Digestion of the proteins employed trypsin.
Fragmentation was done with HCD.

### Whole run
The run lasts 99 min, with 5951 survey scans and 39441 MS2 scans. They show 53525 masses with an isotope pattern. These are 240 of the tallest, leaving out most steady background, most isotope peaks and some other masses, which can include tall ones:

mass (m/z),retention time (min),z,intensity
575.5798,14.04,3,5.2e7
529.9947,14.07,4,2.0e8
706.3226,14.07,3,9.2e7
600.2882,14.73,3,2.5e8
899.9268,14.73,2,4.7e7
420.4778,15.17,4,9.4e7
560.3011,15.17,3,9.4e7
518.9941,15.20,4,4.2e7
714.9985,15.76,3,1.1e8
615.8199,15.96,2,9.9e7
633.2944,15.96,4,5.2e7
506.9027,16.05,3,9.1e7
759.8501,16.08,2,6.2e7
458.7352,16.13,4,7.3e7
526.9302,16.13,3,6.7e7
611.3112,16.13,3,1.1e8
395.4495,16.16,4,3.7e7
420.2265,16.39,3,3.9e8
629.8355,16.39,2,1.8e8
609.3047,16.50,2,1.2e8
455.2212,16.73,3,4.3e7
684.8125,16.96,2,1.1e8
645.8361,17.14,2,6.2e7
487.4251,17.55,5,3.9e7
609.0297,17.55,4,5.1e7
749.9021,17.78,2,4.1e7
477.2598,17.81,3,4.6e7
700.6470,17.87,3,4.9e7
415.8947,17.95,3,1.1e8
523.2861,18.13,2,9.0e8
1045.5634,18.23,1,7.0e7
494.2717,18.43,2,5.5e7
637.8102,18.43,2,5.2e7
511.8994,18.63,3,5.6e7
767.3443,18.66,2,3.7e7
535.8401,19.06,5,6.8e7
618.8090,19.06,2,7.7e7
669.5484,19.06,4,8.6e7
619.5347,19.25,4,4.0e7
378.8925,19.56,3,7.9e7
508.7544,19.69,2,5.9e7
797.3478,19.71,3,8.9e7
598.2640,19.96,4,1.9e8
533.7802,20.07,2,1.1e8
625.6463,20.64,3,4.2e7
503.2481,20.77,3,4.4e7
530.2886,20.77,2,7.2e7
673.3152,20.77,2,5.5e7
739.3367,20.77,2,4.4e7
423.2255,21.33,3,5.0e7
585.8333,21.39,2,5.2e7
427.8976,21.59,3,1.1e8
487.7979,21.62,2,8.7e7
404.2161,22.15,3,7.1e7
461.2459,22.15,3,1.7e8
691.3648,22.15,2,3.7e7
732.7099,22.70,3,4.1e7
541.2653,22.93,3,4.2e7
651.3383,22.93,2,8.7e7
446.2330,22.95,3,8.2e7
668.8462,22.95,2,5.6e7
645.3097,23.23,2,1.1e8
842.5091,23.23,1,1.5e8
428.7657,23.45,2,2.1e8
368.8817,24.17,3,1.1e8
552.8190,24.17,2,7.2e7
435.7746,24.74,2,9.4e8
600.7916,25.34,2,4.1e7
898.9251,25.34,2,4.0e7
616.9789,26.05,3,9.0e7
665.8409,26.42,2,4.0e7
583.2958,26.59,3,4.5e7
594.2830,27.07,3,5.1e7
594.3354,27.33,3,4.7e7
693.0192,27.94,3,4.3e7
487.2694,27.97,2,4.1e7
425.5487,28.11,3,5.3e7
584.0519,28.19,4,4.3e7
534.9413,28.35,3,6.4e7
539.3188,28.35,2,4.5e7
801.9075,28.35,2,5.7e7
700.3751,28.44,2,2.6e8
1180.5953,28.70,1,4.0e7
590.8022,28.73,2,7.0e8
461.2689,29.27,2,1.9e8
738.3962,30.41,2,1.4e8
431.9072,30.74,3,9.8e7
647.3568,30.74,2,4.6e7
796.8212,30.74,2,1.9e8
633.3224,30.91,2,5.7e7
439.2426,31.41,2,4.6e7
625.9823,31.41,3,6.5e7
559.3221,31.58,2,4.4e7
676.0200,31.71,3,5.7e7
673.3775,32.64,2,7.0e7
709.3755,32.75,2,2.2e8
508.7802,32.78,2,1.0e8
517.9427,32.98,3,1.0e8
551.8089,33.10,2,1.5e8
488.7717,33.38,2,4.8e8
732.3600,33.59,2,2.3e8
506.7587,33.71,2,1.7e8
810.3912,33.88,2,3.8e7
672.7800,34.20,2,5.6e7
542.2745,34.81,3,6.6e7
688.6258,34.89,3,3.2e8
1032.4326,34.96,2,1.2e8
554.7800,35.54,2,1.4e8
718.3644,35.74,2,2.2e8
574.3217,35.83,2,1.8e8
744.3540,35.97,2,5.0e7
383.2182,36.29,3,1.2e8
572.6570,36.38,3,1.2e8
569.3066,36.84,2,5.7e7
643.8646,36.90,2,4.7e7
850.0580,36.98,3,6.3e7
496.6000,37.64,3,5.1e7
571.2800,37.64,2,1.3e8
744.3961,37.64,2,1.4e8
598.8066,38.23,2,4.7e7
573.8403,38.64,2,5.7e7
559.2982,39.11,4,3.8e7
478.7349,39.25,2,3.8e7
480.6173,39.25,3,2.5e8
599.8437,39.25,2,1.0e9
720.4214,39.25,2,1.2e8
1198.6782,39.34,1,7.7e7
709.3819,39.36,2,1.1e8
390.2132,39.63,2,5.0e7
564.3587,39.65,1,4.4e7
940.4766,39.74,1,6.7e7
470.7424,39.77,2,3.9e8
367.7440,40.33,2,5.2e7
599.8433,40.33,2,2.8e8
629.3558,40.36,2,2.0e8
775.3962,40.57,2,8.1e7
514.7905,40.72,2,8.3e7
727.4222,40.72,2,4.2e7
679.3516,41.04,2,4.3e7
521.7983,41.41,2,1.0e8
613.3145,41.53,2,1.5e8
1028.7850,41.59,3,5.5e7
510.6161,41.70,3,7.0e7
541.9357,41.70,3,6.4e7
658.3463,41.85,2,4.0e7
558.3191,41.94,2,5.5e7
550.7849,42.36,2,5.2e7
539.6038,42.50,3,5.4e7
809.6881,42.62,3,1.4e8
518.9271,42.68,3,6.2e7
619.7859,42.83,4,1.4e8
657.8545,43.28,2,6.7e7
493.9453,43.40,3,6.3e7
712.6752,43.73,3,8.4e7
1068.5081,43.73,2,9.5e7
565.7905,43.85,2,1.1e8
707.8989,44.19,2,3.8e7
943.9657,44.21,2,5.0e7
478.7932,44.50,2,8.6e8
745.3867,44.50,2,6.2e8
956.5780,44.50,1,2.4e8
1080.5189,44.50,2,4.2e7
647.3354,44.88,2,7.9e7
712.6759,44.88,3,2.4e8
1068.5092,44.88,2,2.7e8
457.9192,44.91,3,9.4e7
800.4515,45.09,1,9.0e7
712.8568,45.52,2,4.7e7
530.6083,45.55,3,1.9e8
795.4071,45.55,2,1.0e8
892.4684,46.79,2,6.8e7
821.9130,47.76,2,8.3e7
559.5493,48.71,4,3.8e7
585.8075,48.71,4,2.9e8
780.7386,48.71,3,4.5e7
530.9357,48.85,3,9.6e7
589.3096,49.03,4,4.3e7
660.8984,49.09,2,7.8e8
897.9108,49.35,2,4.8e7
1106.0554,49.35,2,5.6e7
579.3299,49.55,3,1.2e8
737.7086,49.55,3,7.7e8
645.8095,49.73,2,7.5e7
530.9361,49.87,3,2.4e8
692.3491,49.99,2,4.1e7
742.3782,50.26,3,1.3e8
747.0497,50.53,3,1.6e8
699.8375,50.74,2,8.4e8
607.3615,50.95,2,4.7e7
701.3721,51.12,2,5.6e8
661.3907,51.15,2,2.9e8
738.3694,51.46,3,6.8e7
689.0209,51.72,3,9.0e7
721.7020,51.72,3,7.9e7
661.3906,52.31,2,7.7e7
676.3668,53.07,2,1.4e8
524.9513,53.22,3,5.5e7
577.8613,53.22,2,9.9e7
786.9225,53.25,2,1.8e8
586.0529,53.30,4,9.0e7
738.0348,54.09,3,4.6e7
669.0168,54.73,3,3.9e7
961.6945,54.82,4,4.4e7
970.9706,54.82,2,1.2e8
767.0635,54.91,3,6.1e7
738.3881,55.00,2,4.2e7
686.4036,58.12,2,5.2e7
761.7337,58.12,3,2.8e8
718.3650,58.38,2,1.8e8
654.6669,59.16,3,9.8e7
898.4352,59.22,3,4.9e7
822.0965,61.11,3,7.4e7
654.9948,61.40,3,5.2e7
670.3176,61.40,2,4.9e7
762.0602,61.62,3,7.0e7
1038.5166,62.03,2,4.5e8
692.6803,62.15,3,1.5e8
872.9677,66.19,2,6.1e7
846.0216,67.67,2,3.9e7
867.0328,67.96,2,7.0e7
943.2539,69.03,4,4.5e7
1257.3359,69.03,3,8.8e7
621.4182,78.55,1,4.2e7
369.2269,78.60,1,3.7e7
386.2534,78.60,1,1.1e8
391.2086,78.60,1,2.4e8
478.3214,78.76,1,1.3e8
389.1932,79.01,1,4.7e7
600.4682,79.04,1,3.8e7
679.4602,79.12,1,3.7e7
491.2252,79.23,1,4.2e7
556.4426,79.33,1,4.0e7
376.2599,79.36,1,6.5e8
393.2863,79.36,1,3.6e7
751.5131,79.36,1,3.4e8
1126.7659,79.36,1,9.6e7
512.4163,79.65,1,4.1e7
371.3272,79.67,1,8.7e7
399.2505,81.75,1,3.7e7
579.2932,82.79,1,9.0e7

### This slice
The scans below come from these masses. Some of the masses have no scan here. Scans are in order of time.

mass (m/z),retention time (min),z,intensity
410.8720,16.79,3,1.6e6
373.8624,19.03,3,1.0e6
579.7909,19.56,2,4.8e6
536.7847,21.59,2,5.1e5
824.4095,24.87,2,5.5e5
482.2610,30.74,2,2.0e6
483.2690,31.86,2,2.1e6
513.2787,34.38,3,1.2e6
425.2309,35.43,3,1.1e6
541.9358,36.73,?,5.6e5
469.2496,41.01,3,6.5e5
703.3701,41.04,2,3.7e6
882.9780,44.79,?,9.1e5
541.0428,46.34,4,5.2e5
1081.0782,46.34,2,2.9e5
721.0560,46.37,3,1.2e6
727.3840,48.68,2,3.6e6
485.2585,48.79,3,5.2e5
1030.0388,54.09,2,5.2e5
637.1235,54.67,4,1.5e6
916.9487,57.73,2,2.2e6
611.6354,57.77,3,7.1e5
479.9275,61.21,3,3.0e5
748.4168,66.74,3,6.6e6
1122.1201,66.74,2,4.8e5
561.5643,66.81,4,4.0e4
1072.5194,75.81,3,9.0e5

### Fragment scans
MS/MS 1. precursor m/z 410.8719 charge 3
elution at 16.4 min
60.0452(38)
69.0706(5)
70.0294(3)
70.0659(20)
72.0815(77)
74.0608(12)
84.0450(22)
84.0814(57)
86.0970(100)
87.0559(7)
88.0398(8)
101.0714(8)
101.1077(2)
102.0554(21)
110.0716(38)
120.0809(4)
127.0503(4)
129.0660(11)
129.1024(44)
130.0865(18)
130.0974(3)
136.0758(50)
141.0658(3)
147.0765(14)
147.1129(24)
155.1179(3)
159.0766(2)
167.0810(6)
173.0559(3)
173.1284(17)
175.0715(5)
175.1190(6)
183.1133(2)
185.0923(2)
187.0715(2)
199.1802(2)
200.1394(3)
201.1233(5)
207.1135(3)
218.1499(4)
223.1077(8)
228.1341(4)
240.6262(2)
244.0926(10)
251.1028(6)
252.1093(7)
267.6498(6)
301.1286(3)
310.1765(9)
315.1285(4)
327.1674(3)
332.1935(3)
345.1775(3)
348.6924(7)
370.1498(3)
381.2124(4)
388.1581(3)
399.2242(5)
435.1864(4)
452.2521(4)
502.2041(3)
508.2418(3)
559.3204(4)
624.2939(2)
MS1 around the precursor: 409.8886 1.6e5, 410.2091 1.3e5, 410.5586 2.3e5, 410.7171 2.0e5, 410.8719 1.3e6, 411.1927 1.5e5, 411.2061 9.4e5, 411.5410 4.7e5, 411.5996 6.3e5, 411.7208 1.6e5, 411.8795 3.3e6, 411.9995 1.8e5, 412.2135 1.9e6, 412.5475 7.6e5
Proposed peptide: TKDYVGDAAYK
Reliability: very high
Assignments: imm V at 72.0815, y1++ at 74.0608, imm K-NH3 at 84.0814, imm D at 88.0398, imm K at 101.1077, y1-H2O at 129.1024, y1-NH3 at 130.0865, imm Y at 136.0758, y2-NH3++ at 147.0765, y1 at 147.1129, int GDA at 244.0926, y2 at 310.1765, int GDAA at 315.1285, b3-H2O at 327.1674, b3 at 345.1775, y3 at 381.2124, int DYVG at 435.1864, y4 at 452.2521, b4 at 508.2418, y6 at 624.2939

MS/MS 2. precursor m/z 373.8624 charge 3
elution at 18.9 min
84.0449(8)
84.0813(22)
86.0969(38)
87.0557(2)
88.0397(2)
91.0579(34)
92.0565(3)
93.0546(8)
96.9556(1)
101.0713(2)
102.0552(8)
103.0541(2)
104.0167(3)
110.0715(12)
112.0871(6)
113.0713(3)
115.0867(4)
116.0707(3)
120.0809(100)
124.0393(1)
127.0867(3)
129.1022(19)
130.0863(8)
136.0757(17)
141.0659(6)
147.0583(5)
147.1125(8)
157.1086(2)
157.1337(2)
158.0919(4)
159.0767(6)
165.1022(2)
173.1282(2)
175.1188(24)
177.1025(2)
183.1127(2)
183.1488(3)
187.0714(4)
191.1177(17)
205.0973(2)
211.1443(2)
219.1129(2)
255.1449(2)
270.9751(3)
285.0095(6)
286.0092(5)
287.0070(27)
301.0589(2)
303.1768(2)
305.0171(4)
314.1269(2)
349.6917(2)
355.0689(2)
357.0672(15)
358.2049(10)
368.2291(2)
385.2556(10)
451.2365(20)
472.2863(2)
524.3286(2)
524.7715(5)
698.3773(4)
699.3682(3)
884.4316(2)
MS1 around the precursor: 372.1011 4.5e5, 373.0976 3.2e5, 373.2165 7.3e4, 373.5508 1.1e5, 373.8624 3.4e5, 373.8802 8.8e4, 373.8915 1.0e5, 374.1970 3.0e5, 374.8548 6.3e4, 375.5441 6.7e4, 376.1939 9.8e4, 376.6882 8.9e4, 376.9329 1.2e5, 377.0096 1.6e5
Proposed peptide: AFGEC[Propionamide]RPLR
Reliability: moderate
Assignments: imm E-H2O at 84.0449, imm L/I at 86.0969, imm E at 102.0552, imm R-NH3 at 112.0871, imm F at 120.0809, y1-H2O at 157.1086, y1-NH3 at 158.0919, int GE-CO at 159.0767, y1 at 175.1188, int FG-CO at 177.1025, int PL-CO at 183.1488, int GE at 187.0714, a2 at 191.1177, int FG at 205.0973, int PL at 211.1443, b2 at 219.1129, y5-NH3++ at 349.6917, y5++ at 358.2049, y3-NH3 at 368.2291, y3 at 385.2556, y7++ at 451.2365, y4-NH3 at 524.3286, y8++ at 524.7715, y5-NH3 at 698.3773, y7-NH3 at 884.4316

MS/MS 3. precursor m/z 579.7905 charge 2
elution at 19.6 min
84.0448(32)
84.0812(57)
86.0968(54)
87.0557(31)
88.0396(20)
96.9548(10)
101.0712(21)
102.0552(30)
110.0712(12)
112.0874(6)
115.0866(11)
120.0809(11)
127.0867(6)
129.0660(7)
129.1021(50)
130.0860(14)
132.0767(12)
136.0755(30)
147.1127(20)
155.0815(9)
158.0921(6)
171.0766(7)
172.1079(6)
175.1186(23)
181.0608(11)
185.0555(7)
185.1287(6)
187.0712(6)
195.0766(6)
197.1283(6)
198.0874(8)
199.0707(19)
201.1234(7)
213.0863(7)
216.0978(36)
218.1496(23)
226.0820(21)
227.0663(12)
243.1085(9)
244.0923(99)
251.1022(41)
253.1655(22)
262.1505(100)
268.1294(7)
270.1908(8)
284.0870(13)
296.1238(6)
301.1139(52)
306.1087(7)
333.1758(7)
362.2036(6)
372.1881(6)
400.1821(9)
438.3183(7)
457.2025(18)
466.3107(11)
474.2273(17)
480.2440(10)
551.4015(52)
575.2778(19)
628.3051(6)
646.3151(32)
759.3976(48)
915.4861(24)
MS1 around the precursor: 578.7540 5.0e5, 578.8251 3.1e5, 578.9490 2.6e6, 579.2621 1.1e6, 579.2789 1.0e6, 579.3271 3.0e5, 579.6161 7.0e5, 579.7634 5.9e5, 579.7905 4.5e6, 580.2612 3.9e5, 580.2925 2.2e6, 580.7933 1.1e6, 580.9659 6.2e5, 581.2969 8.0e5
Proposed peptide: NEGVLATPDSR
Reliability: very high
Assignments: imm E-H2O at 84.0448, imm L/I at 86.0968, a1 at 87.0557, imm D at 88.0396, imm E at 102.0552, imm R-NH3 at 112.0874, y1-NH3 at 158.0921, y1 at 175.1186, int LA at 185.1287, int EG at 187.0712, int PD at 213.0863, a2 at 216.0978, b2-H2O at 226.0820, b2-NH3 at 227.0663, b2 at 244.0923, y2 at 262.1505, b3-NH3 at 284.0870, b3 at 301.1139, a4 at 372.1881, b4 at 400.1821, y4-NH3 at 457.2025, y4 at 474.2273, y5 at 575.2778, y6-H2O at 628.3051, y6 at 646.3151, y7 at 759.3976, y9 at 915.4861

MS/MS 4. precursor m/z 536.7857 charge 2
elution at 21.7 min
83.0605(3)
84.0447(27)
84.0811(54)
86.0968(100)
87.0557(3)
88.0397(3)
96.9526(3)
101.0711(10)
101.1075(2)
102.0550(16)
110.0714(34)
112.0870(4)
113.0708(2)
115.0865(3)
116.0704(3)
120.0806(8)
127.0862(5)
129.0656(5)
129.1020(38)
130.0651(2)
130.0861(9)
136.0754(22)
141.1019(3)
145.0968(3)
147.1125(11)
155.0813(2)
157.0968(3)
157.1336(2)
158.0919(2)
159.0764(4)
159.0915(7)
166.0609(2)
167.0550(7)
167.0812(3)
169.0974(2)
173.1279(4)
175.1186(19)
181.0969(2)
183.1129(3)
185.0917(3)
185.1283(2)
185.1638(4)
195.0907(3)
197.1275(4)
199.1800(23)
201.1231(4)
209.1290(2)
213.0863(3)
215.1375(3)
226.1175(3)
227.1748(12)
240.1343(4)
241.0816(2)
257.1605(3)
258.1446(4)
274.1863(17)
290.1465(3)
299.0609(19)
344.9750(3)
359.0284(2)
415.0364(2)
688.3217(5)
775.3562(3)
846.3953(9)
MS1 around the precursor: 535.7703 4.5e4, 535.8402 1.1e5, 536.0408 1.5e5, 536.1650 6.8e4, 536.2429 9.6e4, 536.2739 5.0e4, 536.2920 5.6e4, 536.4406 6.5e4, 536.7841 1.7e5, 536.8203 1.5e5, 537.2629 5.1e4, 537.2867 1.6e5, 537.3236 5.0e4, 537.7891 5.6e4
Proposed peptide: LLASPSDDVR
Reliability: very high
Assignments: imm L/I at 86.0968, imm D at 88.0397, imm R-NH3 at 112.0870, y1-NH3 at 158.0919, y1 at 175.1186, a2 at 199.1800, b2 at 227.1748, y2-NH3 at 257.1605, y2 at 274.1863, y6 at 688.3217, y7 at 775.3562, y8 at 846.3953

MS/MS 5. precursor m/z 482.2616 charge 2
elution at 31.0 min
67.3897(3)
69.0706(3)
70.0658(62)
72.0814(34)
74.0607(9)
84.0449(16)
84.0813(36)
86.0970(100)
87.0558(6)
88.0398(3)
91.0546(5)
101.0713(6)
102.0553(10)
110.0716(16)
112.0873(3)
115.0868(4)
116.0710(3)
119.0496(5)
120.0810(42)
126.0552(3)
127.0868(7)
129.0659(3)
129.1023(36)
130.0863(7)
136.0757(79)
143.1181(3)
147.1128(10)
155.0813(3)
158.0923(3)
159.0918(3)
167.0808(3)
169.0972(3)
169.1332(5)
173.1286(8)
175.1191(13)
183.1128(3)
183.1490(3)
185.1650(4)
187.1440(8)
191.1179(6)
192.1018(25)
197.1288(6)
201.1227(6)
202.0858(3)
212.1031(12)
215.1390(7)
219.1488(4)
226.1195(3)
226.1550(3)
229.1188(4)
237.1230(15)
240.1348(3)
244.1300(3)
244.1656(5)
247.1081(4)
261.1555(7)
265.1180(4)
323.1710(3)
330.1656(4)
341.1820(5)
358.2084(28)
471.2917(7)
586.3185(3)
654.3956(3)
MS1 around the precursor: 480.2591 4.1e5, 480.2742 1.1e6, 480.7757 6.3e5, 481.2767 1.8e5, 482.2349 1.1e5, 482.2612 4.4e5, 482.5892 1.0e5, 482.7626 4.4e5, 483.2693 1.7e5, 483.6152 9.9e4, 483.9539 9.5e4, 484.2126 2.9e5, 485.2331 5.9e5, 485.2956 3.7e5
Proposed peptide: YTIDLPNK
Reliability: very high
Assignments: imm P at 70.0658, imm T at 74.0607, imm K-NH3 at 84.0813, imm L/I at 86.0970, imm N at 87.0558, imm D at 88.0398, y1-H2O at 129.1023, y1-NH3 at 130.0863, imm Y at 136.0757, y1 at 147.1128, int TI-CO at 187.1440, int TI-H2O at 197.1288, int ID-CO at 201.1227, int PN at 212.1031, int TI at 215.1390, int ID at 229.1188, a2 at 237.1230, y2-NH3 at 244.1300, b2-H2O at 247.1081, y2 at 261.1555, b2 at 265.1180, int TID at 330.1656, y3-NH3 at 341.1820, y3 at 358.2084, y4 at 471.2917, y5 at 586.3185

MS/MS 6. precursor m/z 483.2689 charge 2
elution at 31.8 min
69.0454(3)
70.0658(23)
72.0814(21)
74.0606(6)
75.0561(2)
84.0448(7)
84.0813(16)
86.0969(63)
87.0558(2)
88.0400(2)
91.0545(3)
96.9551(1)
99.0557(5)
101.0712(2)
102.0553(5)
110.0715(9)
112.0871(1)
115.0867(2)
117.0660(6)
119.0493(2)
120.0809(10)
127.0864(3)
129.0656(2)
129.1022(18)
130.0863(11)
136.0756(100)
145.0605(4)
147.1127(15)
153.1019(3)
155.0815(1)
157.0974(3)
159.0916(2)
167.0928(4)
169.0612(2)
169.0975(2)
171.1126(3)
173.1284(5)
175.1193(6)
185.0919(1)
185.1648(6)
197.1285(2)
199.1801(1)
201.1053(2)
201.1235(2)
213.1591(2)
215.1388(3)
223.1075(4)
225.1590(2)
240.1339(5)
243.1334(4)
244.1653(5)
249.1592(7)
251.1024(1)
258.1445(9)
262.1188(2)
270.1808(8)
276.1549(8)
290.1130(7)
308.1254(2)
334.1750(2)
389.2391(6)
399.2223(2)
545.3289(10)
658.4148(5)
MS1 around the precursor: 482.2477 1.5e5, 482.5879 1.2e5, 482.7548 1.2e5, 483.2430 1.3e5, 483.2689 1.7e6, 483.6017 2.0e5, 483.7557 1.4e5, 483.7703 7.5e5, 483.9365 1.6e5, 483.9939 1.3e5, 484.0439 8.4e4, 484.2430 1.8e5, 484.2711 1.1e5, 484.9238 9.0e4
Proposed peptide: GSYLGVIEK
Reliability: very high
Assignments: imm V at 72.0814, imm E-H2O at 84.0448, imm K-NH3 at 84.0813, imm L/I at 86.0969, imm E at 102.0553, a2 at 117.0660, y1-H2O at 129.1022, y1-NH3 at 130.0863, imm Y at 136.0756, b2 at 145.0605, y1 at 147.1127, int GV at 157.0974, int LG at 171.1126, int VI-CO at 185.1648, int VI at 213.1591, int IE-CO at 215.1388, int SY-CO at 223.1075, int IE at 243.1334, int SY at 251.1024, y2-H2O at 258.1445, int LGV at 270.1808, y2 at 276.1549, b3-H2O at 290.1130, b3 at 308.1254, int YLG at 334.1750, y3 at 389.2391, int GVIE at 399.2223, y5 at 545.3289, y6 at 658.4148

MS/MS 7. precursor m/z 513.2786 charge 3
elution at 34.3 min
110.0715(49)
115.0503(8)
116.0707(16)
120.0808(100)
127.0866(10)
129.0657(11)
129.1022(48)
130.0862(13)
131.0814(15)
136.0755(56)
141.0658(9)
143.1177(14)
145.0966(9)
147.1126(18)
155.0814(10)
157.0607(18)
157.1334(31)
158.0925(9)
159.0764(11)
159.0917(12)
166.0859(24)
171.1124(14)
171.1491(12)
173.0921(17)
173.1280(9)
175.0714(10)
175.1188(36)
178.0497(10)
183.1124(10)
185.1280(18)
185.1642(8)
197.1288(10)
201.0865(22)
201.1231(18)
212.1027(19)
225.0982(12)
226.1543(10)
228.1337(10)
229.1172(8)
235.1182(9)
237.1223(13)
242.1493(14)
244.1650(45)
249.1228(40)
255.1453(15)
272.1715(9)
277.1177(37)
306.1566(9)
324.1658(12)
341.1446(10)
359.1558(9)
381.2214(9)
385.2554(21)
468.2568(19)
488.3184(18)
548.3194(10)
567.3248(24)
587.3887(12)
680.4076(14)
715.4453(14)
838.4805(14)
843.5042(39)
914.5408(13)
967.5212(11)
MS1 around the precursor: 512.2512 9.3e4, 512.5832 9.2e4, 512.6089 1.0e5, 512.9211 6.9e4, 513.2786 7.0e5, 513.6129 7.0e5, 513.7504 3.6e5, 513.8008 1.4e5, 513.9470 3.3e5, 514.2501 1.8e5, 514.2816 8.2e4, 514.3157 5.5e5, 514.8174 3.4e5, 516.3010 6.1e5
Proposed peptide: IGTAEVESALVSHPK
Reliability: very high
Assignments: imm H at 110.0715, y1-H2O at 129.1022, y1-NH3 at 130.0862, a2 at 143.1177, y1 at 147.1126, b2 at 171.1124, y2-H2O at 226.1543, y2 at 244.1650, int VSH-H2O at 306.1566, int VSH at 324.1658, int GTAE at 359.1558, y3 at 381.2214, y4 at 468.2568, y5 at 567.3248, y6 at 680.4076, y8 at 838.4805, y9 at 967.5212

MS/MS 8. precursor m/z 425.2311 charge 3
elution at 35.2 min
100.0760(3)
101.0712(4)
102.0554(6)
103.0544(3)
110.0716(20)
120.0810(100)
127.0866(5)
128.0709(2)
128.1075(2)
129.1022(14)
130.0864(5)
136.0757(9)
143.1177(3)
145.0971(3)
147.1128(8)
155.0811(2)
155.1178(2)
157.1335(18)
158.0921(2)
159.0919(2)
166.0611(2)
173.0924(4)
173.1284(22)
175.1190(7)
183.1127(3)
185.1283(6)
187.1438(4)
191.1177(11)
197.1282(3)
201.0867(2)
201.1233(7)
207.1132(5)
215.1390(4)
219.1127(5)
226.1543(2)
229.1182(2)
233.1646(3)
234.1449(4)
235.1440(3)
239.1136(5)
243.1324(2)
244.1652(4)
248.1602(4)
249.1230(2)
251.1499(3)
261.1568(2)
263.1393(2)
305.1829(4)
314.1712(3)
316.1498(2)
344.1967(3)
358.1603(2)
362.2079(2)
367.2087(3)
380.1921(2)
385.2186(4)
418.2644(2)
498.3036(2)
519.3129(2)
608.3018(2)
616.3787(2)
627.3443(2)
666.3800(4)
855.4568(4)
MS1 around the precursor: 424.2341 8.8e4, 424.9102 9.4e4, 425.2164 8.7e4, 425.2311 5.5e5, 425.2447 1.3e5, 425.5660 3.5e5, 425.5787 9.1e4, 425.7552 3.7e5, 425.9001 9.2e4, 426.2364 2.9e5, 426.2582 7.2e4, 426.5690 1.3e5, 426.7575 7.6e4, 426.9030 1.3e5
Proposed peptide: FATVDLELHTK
Reliability: very high
Assignments: imm E at 102.0554, imm H at 110.0716, imm F at 120.0810, y1-H2O at 129.1022, y1-NH3 at 130.0864, int AT-CO at 145.0971, y1 at 147.1128, int AT-H2O at 155.0811, int AT at 173.0924, int TV-CO at 173.1284, int TV-H2O at 183.1127, a2 at 191.1177, int TV at 201.1233, int LE-CO at 215.1390, b2 at 219.1127, int DL at 229.1182, int HT at 239.1136, int LE at 243.1324, y2 at 248.1602, int LH at 251.1499, int TVD at 316.1498, int DLE at 358.1603, y6-NH3++ at 362.2079, y3-H2O at 367.2087, int ELH at 380.1921, y3 at 385.2186, y4 at 498.3036, y5 at 627.3443, y7 at 855.4568

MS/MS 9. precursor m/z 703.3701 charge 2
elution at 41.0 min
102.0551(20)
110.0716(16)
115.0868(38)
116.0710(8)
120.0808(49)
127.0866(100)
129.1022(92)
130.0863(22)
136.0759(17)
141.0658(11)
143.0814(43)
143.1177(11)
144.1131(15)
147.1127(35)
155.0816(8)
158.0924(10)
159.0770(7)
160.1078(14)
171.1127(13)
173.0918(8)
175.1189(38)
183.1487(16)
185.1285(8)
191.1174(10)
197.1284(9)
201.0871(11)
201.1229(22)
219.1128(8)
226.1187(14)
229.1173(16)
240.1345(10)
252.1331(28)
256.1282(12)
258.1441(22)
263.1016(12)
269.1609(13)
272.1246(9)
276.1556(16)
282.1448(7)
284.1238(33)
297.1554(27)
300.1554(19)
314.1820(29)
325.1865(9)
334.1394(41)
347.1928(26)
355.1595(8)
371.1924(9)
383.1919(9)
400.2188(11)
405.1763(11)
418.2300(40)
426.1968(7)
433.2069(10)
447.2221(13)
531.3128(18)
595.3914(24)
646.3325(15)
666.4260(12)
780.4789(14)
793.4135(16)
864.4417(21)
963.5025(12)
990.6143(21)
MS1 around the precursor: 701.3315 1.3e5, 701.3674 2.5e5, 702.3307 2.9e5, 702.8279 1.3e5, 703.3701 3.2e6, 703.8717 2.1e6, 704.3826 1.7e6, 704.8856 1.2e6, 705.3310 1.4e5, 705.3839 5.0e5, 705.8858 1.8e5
Proposed peptide: AAK[Carbamyl]EVAFDIAAEK
Reliability: high
Assignments: imm E at 102.0551, a2 at 115.0868, imm F at 120.0808, y1-H2O at 129.1022, y1-NH3 at 130.0863, b2 at 143.0814, y1 at 147.1127, y2-H2O at 258.1441, int AAE at 272.1246, y2 at 276.1556, int EVA-H2O at 282.1448, b3-NH3 at 297.1554, int EVA at 300.1554, b3 at 314.1820, int AFD at 334.1394, y3 at 347.1928, int DIAA at 371.1924, y4-H2O at 400.2188, y4 at 418.2300, b4-NH3 at 426.1968, int VAFD at 433.2069, int EVAF at 447.2221, y5 at 531.3128, y6 at 646.3325, y7 at 793.4135, y8 at 864.4417, y9 at 963.5025

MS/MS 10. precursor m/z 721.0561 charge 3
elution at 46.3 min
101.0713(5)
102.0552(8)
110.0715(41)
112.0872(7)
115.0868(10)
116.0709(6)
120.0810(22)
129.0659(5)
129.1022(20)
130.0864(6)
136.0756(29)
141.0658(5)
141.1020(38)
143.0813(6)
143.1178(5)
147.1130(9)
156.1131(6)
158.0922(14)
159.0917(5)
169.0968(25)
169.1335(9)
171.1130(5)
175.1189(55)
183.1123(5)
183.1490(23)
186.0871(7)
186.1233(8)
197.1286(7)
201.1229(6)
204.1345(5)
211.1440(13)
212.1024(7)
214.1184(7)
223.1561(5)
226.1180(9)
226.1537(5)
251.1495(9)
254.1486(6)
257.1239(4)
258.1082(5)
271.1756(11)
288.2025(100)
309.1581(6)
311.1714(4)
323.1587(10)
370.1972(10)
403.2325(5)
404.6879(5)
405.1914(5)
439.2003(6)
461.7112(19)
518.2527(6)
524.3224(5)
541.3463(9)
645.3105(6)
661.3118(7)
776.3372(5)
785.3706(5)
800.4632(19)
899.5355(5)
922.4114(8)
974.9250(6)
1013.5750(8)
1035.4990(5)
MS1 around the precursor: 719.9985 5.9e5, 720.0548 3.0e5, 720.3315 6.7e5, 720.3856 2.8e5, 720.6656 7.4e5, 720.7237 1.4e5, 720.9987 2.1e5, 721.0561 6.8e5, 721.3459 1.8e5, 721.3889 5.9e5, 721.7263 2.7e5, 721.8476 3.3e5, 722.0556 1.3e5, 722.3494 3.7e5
Proposed peptide: HLHQEYNLLNVGTTPVGIR
Reliability: very high
Assignments: imm Q at 101.0713, imm E at 102.0552, imm H at 110.0715, imm R-NH3 at 112.0872, imm Y at 136.0756, int GI-CO at 143.1178, y1-NH3 at 158.0922, int PV-CO at 169.1335, int GI at 171.1130, y1 at 175.1189, int NV-CO at 186.1233, int PV at 197.1286, int NV at 214.1184, a2 at 223.1561, b2 at 251.1495, int PVG at 254.1486, int QE at 258.1082, y5++ at 271.1756, y2 at 288.2025, b5++ at 323.1587, b3-H2O at 370.1972, b6++ at 404.6879, b6++ isotope at 405.1914, b7++ at 461.7112, b8++ at 518.2527, y5-NH3 at 524.3224, y5 at 541.3463, b5 at 645.3105, y8 at 800.4632, y9 at 899.5355, b7 at 922.4114, y10 at 1013.5750, b8 at 1035.4990

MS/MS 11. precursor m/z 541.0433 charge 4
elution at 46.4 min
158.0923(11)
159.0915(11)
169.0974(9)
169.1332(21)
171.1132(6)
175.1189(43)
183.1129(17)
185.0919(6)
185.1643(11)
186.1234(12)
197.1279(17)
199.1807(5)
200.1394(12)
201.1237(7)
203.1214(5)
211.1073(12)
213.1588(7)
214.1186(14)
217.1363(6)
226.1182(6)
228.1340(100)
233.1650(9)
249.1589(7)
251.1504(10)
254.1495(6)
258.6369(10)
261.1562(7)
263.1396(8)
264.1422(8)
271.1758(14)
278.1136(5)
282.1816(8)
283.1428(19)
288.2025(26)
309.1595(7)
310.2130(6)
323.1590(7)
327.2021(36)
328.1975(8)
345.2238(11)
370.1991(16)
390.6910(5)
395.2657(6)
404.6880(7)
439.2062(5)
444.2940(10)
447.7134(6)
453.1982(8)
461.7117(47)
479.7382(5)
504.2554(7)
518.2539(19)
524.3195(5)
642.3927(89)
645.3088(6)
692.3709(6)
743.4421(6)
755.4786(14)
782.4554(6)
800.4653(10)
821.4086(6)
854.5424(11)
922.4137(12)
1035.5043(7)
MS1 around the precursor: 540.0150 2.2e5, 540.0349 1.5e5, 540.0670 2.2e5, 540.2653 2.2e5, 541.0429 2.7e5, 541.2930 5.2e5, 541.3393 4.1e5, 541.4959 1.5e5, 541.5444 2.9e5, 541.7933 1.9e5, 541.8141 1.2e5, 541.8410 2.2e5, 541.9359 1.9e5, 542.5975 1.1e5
The same neutral mass as scan 10, in a different charge state and at about the same time. Shared peaks include that scan's b7, b7++, b8, b8++, y1, y2, y5++ and y8.
Proposed peptide: HLHQEYNLLNVGTTPVGIR
Reliability: very high
Assignments: y1-NH3 at 158.0923, int PV-CO at 169.1332, int GI at 171.1132, y1 at 175.1189, int NV-CO at 186.1234, int PV at 197.1279, int NL-CO at 200.1394, int NV at 214.1186, int NL at 228.1340, b2 at 251.1504, int PVG at 254.1495, b4++ at 258.6369, y5++ at 271.1758, int YN at 278.1136, y2 at 288.2025, b5++ at 323.1590, int LNV at 327.2021, y3-NH3 at 328.1975, y3 at 345.2238, b3-H2O at 370.1991, b6++ at 404.6880, y4 at 444.2940, b7-NH3++ at 453.1982, b7++ at 461.7117, b8++ at 518.2539, y5-NH3 at 524.3195, y6 at 642.3927, b5 at 645.3088, y7 at 743.4421, y8-H2O at 782.4554, y8 at 800.4653, b7 at 922.4137, b8 at 1035.5043

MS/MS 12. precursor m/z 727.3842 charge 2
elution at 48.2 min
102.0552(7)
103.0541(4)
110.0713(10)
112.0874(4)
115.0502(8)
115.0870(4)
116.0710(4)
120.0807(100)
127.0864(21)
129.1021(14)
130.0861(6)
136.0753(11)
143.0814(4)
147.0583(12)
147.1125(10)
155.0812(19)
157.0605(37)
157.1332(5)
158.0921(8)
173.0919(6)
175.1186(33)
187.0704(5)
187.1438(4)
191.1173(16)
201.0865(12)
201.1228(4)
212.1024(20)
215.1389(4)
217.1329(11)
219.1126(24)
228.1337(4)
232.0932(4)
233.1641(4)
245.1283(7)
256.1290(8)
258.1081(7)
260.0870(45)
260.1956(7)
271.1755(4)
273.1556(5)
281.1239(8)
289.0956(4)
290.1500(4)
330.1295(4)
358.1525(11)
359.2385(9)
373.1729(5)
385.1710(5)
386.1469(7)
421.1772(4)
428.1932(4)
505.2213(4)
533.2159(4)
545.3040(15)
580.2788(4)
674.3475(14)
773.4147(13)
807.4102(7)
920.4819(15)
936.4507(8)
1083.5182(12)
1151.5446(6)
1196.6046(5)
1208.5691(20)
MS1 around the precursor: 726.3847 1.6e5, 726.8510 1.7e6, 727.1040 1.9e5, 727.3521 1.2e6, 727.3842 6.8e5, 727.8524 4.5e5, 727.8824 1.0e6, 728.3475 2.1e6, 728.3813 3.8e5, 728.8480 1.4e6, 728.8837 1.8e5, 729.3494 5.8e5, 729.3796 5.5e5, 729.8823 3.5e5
Proposed peptide: FAAEEISSM[Oxidation]VLIK
Reliability: high
Assignments: imm E at 102.0552, imm F at 120.0807, y1-H2O at 129.1021, y1-NH3 at 130.0861, y1 at 147.1125, a2 at 191.1173, b2 at 219.1126, y2 at 260.1956, b3 at 290.1500, int AEE at 330.1295, int SSM[Oxidation]V at 421.1772

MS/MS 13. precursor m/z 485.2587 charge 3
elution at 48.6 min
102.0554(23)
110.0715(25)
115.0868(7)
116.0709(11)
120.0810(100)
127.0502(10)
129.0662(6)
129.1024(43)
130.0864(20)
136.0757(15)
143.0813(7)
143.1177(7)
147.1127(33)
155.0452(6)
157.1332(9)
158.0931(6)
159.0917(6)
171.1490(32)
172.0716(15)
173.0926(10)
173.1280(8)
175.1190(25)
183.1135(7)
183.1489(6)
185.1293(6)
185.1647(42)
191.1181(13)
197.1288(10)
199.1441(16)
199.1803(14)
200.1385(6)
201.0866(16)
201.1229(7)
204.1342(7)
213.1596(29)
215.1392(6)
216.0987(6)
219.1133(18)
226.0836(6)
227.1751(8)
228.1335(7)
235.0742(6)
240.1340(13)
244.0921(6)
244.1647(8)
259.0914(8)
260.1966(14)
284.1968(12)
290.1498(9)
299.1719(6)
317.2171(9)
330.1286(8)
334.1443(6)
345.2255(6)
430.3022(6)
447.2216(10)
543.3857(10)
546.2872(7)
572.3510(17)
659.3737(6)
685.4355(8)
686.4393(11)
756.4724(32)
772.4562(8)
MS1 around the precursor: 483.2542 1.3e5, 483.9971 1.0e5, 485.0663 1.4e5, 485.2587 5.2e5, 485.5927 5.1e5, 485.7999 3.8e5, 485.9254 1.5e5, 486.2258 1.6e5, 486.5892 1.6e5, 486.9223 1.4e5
The same neutral mass as scan 12, in a different charge state and at about the same time. The peaks in common include that scan's b2, b3, y1 and y2.
Proposed peptide: FAAEEISSM[Oxidation]VLIK
Reliability: high
Assignments: imm E at 102.0554, imm F at 120.0810, y1-H2O at 129.1024, y1-NH3 at 130.0864, y1 at 147.1127, a2 at 191.1181, b2 at 219.1133, y2 at 260.1966, b3 at 290.1498, int AEE at 330.1286, int SM[Oxidation]V at 334.1443

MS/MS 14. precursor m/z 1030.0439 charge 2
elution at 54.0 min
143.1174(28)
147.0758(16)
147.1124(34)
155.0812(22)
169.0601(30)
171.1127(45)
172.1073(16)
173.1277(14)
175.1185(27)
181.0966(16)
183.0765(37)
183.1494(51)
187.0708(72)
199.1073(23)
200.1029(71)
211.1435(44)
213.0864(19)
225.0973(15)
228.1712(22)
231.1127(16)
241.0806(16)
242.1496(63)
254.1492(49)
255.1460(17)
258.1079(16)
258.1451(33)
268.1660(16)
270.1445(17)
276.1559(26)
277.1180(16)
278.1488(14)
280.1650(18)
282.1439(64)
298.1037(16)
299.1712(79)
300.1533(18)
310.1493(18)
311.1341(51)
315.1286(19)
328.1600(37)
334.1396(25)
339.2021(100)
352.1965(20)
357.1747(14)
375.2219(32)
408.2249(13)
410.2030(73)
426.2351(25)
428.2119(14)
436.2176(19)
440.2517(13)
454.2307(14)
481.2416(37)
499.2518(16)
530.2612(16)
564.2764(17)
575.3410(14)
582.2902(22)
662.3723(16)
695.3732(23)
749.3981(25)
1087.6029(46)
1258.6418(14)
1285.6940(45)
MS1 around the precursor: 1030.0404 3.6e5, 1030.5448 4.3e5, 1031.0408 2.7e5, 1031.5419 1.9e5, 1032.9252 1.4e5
Proposed peptide: EGLQAQFPTPLQSSSIVEK
Reliability: very high
Assignments: y1 at 147.1124, b2-H2O at 169.0601, b2 at 187.0708, y2-H2O at 258.1451, y2 at 276.1559, b3-H2O at 282.1439, int GLQ at 299.1712, b3 at 300.1533, int QAQ at 328.1600, int PLQ at 339.2021, y3 at 375.2219, b4-H2O at 410.2030, int PLQS at 426.2351, b4 at 428.2119, int TPLQ at 440.2517, b5-H2O at 481.2416, b5 at 499.2518, y5 at 575.3410, y6 at 662.3723, y7 at 749.3981, y10 at 1087.6029, y12 at 1285.6940

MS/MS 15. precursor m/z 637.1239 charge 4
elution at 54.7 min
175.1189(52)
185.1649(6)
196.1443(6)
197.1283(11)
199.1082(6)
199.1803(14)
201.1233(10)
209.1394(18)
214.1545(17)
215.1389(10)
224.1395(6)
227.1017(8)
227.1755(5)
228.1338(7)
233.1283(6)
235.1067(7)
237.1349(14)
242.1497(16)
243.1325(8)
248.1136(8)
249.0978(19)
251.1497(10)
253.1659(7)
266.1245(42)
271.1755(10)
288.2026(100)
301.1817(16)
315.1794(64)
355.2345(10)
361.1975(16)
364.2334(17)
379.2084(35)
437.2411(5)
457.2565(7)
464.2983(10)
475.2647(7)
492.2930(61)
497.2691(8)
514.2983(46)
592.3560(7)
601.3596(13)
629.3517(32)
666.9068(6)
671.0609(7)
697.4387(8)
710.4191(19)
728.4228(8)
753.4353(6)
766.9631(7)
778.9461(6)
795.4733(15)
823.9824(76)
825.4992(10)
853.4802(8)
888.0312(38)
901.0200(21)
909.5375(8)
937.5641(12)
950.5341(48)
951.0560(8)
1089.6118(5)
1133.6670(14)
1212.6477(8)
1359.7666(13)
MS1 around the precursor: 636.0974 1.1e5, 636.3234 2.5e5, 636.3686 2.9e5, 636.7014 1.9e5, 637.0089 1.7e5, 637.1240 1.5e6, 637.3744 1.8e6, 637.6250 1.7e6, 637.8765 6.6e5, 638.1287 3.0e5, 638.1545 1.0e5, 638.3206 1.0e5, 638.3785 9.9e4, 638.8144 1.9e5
Proposed peptide: HQIIHVK[Carbamyl]GGLSLIRPPLEPEIR
Reliability: high
Assignments: y1 at 175.1189, int EP-CO at 199.1082, int II-CO at 199.1803, int LS at 201.1233, int HV-CO at 209.1394, int QI-CO at 214.1545, int LE-CO at 215.1389, int EP at 227.1017, int II at 227.1755, int GGL at 228.1338, int HV at 237.1349, int QI at 242.1497, int LE at 243.1325, b2-H2O at 248.1136, b2-NH3 at 249.0978, int IH at 251.1497, b2 at 266.1245, y2-NH3 at 271.1755, y2 at 288.2026, b5++ at 315.1794, int QII at 355.2345, b3-H2O at 361.1975, int IIH at 364.2334, b3 at 379.2084, int PPLE at 437.2411, a4 at 464.2983, b4-NH3 at 475.2647, b4 at 492.2930, y4-NH3 at 497.2691, y4 at 514.2983, y10-H2O++ at 601.3596, b5 at 629.3517, y11++ at 666.9068, y12++ at 710.4191, b6 at 728.4228, b20+++ at 753.4353, y13++ at 766.9631, y14++ at 795.4733, y15++ at 823.9824, y7 at 853.4802, y16-NH3++ at 901.0200, y16++ at 909.5375, y8 at 950.5341, y9-NH3 at 1089.6118

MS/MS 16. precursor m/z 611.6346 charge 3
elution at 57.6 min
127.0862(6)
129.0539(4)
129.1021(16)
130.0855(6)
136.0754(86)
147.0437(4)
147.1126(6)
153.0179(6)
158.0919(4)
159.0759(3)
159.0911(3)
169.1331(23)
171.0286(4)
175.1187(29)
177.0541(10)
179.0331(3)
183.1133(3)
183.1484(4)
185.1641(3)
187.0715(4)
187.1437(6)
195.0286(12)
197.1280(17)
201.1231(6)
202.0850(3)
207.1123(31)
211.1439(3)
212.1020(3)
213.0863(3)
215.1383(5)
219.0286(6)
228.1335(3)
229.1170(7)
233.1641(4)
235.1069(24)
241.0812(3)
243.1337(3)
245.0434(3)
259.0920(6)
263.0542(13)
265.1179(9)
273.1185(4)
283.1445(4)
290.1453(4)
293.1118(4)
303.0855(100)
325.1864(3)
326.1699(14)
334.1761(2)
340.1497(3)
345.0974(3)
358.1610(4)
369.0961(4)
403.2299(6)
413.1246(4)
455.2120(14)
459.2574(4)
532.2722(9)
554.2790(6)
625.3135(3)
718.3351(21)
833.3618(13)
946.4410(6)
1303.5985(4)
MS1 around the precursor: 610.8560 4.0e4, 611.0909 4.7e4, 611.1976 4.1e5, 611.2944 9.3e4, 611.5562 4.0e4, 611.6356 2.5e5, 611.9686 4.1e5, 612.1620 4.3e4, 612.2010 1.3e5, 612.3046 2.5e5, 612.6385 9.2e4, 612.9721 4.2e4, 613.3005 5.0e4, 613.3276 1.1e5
Proposed peptide: AYVPVEEVLDGEEIDR
Reliability: very high
Assignments: imm Y at 136.0754, y1-NH3 at 158.0919, y1 at 175.1187, a2 at 207.1123, b2 at 235.1069, y2-NH3 at 273.1185, y2 at 290.1453, int PVE at 326.1699, b3 at 334.1761, int VEE-H2O at 340.1497, int VEE at 358.1610, y3 at 403.2299, int PVEE at 455.2120, int YVPV at 459.2574, y4 at 532.2722, int PVEEV at 554.2790, y6 at 718.3351, y7 at 833.3618, y8 at 946.4410, y11 at 1303.5985

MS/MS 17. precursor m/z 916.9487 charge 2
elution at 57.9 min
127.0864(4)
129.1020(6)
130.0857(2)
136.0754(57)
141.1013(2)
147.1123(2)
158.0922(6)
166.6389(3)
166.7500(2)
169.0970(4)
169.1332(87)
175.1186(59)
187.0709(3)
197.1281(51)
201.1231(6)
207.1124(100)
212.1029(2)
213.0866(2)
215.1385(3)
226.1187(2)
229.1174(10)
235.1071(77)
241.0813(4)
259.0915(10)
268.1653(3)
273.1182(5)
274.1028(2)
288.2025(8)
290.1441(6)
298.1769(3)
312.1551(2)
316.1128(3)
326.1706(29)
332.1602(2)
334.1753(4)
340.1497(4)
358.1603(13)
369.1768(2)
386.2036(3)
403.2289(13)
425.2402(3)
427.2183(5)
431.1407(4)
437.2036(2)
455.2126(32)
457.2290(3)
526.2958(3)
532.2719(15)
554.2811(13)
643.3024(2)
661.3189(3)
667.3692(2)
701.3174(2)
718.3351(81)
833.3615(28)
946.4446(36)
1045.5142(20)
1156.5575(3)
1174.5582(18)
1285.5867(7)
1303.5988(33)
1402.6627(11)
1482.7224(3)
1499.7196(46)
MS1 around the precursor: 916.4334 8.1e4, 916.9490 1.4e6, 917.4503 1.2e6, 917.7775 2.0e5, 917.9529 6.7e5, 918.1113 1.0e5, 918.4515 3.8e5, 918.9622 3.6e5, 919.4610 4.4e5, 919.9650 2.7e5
Same neutral mass as scan 16, at another charge and at about the same time. Shared peaks include scan 16's y1, y2, y3, y4, y6, y7, y8 and y11.
Proposed peptide: AYVPVEEVLDGEEIDR
Reliability: very high
Assignments: imm Y at 136.0754, y1-NH3 at 158.0922, int VP-CO at 169.1332, y1 at 175.1186, int GE at 187.0709, int VP at 197.1281, int VE-CO at 201.1231, a2 at 207.1124, int VE at 229.1174, b2 at 235.1071, int EE-H2O at 241.0813, int EE at 259.0915, y2-NH3 at 273.1182, y2 at 290.1441, int GEE at 316.1128, int PVE at 326.1706, b3 at 334.1753, int VEE-H2O at 340.1497, int VEE at 358.1603, y3-NH3 at 386.2036, y3 at 403.2289, int VPVE at 425.2402, int DGEE at 431.1407, int PVEE at 455.2126, int VEEV at 457.2290, y4 at 532.2719, int PVEEV at 554.2811, y5-H2O at 643.3024, y5 at 661.3189, int PVEEVL at 667.3692, y6 at 718.3351, y7 at 833.3615, y8 at 946.4446, y9 at 1045.5142, y10 at 1174.5582, y11-H2O at 1285.5867, y11 at 1303.5988, y12 at 1402.6627, y13 at 1499.7196

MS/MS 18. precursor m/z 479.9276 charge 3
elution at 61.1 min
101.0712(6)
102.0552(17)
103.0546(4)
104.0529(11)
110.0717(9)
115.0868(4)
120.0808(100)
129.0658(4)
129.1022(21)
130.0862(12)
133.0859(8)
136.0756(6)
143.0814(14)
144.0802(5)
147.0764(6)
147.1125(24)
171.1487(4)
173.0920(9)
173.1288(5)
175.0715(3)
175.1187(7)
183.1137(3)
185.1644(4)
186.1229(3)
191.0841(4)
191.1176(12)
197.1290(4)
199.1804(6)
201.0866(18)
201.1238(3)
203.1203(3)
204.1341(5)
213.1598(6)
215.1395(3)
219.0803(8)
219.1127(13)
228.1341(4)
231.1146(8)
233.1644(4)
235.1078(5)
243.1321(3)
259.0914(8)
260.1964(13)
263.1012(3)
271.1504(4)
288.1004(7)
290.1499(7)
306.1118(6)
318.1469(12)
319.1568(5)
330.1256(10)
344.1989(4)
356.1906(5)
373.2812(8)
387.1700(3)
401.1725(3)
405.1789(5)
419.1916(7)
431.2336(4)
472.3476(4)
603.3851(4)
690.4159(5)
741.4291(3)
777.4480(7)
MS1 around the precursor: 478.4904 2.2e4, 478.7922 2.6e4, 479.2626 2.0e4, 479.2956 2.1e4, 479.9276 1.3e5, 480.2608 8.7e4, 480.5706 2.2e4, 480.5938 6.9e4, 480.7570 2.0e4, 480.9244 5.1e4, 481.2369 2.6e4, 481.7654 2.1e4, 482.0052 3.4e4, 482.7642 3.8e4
Relative to scan 12, the neutral mass is about 15.99 Da lighter. Shared peaks include scan 12's b2, b3, y1 and y2.
Proposed peptide: FAAEEISSMVLIK
Reliability: very high
Assignments: imm E at 102.0552, imm M at 104.0529, int AA-CO at 115.0868, imm F at 120.0808, y1-H2O at 129.1022, y1-NH3 at 130.0862, int AA at 143.0814, int SS-CO at 147.0764, y1 at 147.1125, int AE-CO at 173.0920, int IS-CO at 173.1288, int SS at 175.0715, int IS-H2O at 183.1137, int VL-CO at 185.1644, int SM-CO at 191.0841, a2 at 191.1176, int AE at 201.0866, int IS at 201.1238, int MV-CO at 203.1203, int VL at 213.1598, int EI-CO at 215.1395, int SM at 219.0803, b2 at 219.1127, int MV at 231.1146, int EI at 243.1321, int EE at 259.0914, y2 at 260.1964, int SSM-H2O at 288.1004, b3 at 290.1499, int SSM at 306.1118, int SMV at 318.1469, int MVL at 344.1989, y3 at 373.2812, int SSMV at 405.1789, b4 at 419.1916, int SMVL at 431.2336, y4 at 472.3476, y5 at 603.3851, y6 at 690.4159, y7 at 777.4480

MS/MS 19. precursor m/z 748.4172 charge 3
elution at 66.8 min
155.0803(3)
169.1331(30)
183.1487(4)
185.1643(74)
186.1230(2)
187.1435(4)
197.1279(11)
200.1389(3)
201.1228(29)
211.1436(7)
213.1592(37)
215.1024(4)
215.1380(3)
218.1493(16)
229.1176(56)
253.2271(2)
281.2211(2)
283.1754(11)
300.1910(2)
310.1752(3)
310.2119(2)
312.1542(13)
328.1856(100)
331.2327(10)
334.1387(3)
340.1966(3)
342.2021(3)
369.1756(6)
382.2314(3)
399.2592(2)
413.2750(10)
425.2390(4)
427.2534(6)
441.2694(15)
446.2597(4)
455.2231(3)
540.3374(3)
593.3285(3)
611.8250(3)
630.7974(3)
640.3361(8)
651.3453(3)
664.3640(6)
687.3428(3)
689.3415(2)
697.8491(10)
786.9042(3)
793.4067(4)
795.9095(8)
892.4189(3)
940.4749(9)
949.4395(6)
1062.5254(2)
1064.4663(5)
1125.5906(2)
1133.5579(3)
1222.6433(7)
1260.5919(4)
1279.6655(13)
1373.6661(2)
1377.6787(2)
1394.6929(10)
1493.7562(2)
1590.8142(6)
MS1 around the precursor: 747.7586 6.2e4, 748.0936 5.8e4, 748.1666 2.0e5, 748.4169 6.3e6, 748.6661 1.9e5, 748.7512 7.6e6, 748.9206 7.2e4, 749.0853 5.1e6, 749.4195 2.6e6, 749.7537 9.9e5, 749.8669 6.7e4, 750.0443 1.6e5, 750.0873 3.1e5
Proposed peptide: LVDLVIPVN[Deamidated]GPGKFEAFDLAK
Reliability: very high
Assignments: int GP at 155.0803, int PV-CO at 169.1331, int IP-CO at 183.1487, a2 at 185.1643, int GK at 186.1230, int PV at 197.1279, y2-H2O at 200.1389, y2-NH3 at 201.1228, int IP at 211.1436, b2 at 213.1592, int VD at 215.1024, y2 at 218.1493, int DL at 229.1176, int PGK at 283.1754, a3 at 300.1910, b3-H2O at 310.1752, int VIP at 310.2119, int PVN[Deamidated] at 312.1542, b3 at 328.1856, y3 at 331.2327, int AFD at 334.1387, int GPGK at 340.1966, int PVN[Deamidated]G at 369.1756, a4 at 413.2750, int IPVN[Deamidated] at 425.2390, int VDLV at 427.2534, b4 at 441.2694, y4 at 446.2597, b5 at 540.3374, y5 at 593.3285, y11++ at 611.8250, y12++ at 640.3361, y6 at 664.3640, y13-NH3++ at 689.3415, y13++ at 697.8491, y15-H2O++ at 786.9042, y7 at 793.4067, y15++ at 795.9095, y8 at 940.4749, y10 at 1125.5906, y11 at 1222.6433, y12 at 1279.6655, y13 at 1394.6929, y14 at 1493.7562, y15 at 1590.8142

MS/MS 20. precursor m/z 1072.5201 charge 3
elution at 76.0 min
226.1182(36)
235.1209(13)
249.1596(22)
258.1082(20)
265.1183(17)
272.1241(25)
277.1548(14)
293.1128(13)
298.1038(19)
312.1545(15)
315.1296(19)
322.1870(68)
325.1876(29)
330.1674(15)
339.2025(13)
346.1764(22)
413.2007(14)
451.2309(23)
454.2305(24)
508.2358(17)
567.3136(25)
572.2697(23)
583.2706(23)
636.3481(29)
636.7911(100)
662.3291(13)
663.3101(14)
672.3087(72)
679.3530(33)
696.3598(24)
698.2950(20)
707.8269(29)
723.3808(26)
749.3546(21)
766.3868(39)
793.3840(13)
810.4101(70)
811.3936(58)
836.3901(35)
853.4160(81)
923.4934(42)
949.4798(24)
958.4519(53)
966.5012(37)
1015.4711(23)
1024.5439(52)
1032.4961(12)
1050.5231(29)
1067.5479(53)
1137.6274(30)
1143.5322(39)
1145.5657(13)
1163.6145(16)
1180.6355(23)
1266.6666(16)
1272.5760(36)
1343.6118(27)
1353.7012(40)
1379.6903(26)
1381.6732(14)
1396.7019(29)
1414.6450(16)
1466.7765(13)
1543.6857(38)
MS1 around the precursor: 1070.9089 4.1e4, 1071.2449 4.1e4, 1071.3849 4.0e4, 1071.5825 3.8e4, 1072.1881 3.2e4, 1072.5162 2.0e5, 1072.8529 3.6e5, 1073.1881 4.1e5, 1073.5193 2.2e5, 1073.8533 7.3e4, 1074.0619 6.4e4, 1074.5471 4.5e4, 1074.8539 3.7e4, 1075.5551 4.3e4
Proposed peptide: unassigned

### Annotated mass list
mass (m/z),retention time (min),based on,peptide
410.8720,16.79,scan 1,TKDYVGDAAYK
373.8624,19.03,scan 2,AFGEC[Propionamide]RPLR (uncertain)
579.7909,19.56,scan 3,NEGVLATPDSR
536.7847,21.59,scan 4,LLASPSDDVR
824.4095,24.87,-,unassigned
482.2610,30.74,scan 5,YTIDLPNK
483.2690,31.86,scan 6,GSYLGVIEK
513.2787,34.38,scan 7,IGTAEVESALVSHPK
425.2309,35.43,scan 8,FATVDLELHTK
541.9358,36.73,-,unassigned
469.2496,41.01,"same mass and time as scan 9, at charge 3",AAK[Carbamyl]EVAFDIAAEK
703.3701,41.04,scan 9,AAK[Carbamyl]EVAFDIAAEK
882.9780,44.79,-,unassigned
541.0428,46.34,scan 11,HLHQEYNLLNVGTTPVGIR
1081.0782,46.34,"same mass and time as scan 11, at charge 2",HLHQEYNLLNVGTTPVGIR
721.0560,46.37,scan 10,HLHQEYNLLNVGTTPVGIR
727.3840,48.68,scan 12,FAAEEISSM[Oxidation]VLIK
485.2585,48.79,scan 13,FAAEEISSM[Oxidation]VLIK
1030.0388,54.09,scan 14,EGLQAQFPTPLQSSSIVEK
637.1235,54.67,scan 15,HQIIHVK[Carbamyl]GGLSLIRPPLEPEIR
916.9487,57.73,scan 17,AYVPVEEVLDGEEIDR
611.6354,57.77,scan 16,AYVPVEEVLDGEEIDR
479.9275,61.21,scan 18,FAAEEISSMVLIK
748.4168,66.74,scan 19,LVDLVIPVN[Deamidated]GPGKFEAFDLAK
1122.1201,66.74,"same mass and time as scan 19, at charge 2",LVDLVIPVN[Deamidated]GPGKFEAFDLAK
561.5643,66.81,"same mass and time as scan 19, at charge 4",LVDLVIPVN[Deamidated]GPGKFEAFDLAK
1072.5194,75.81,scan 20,unassigned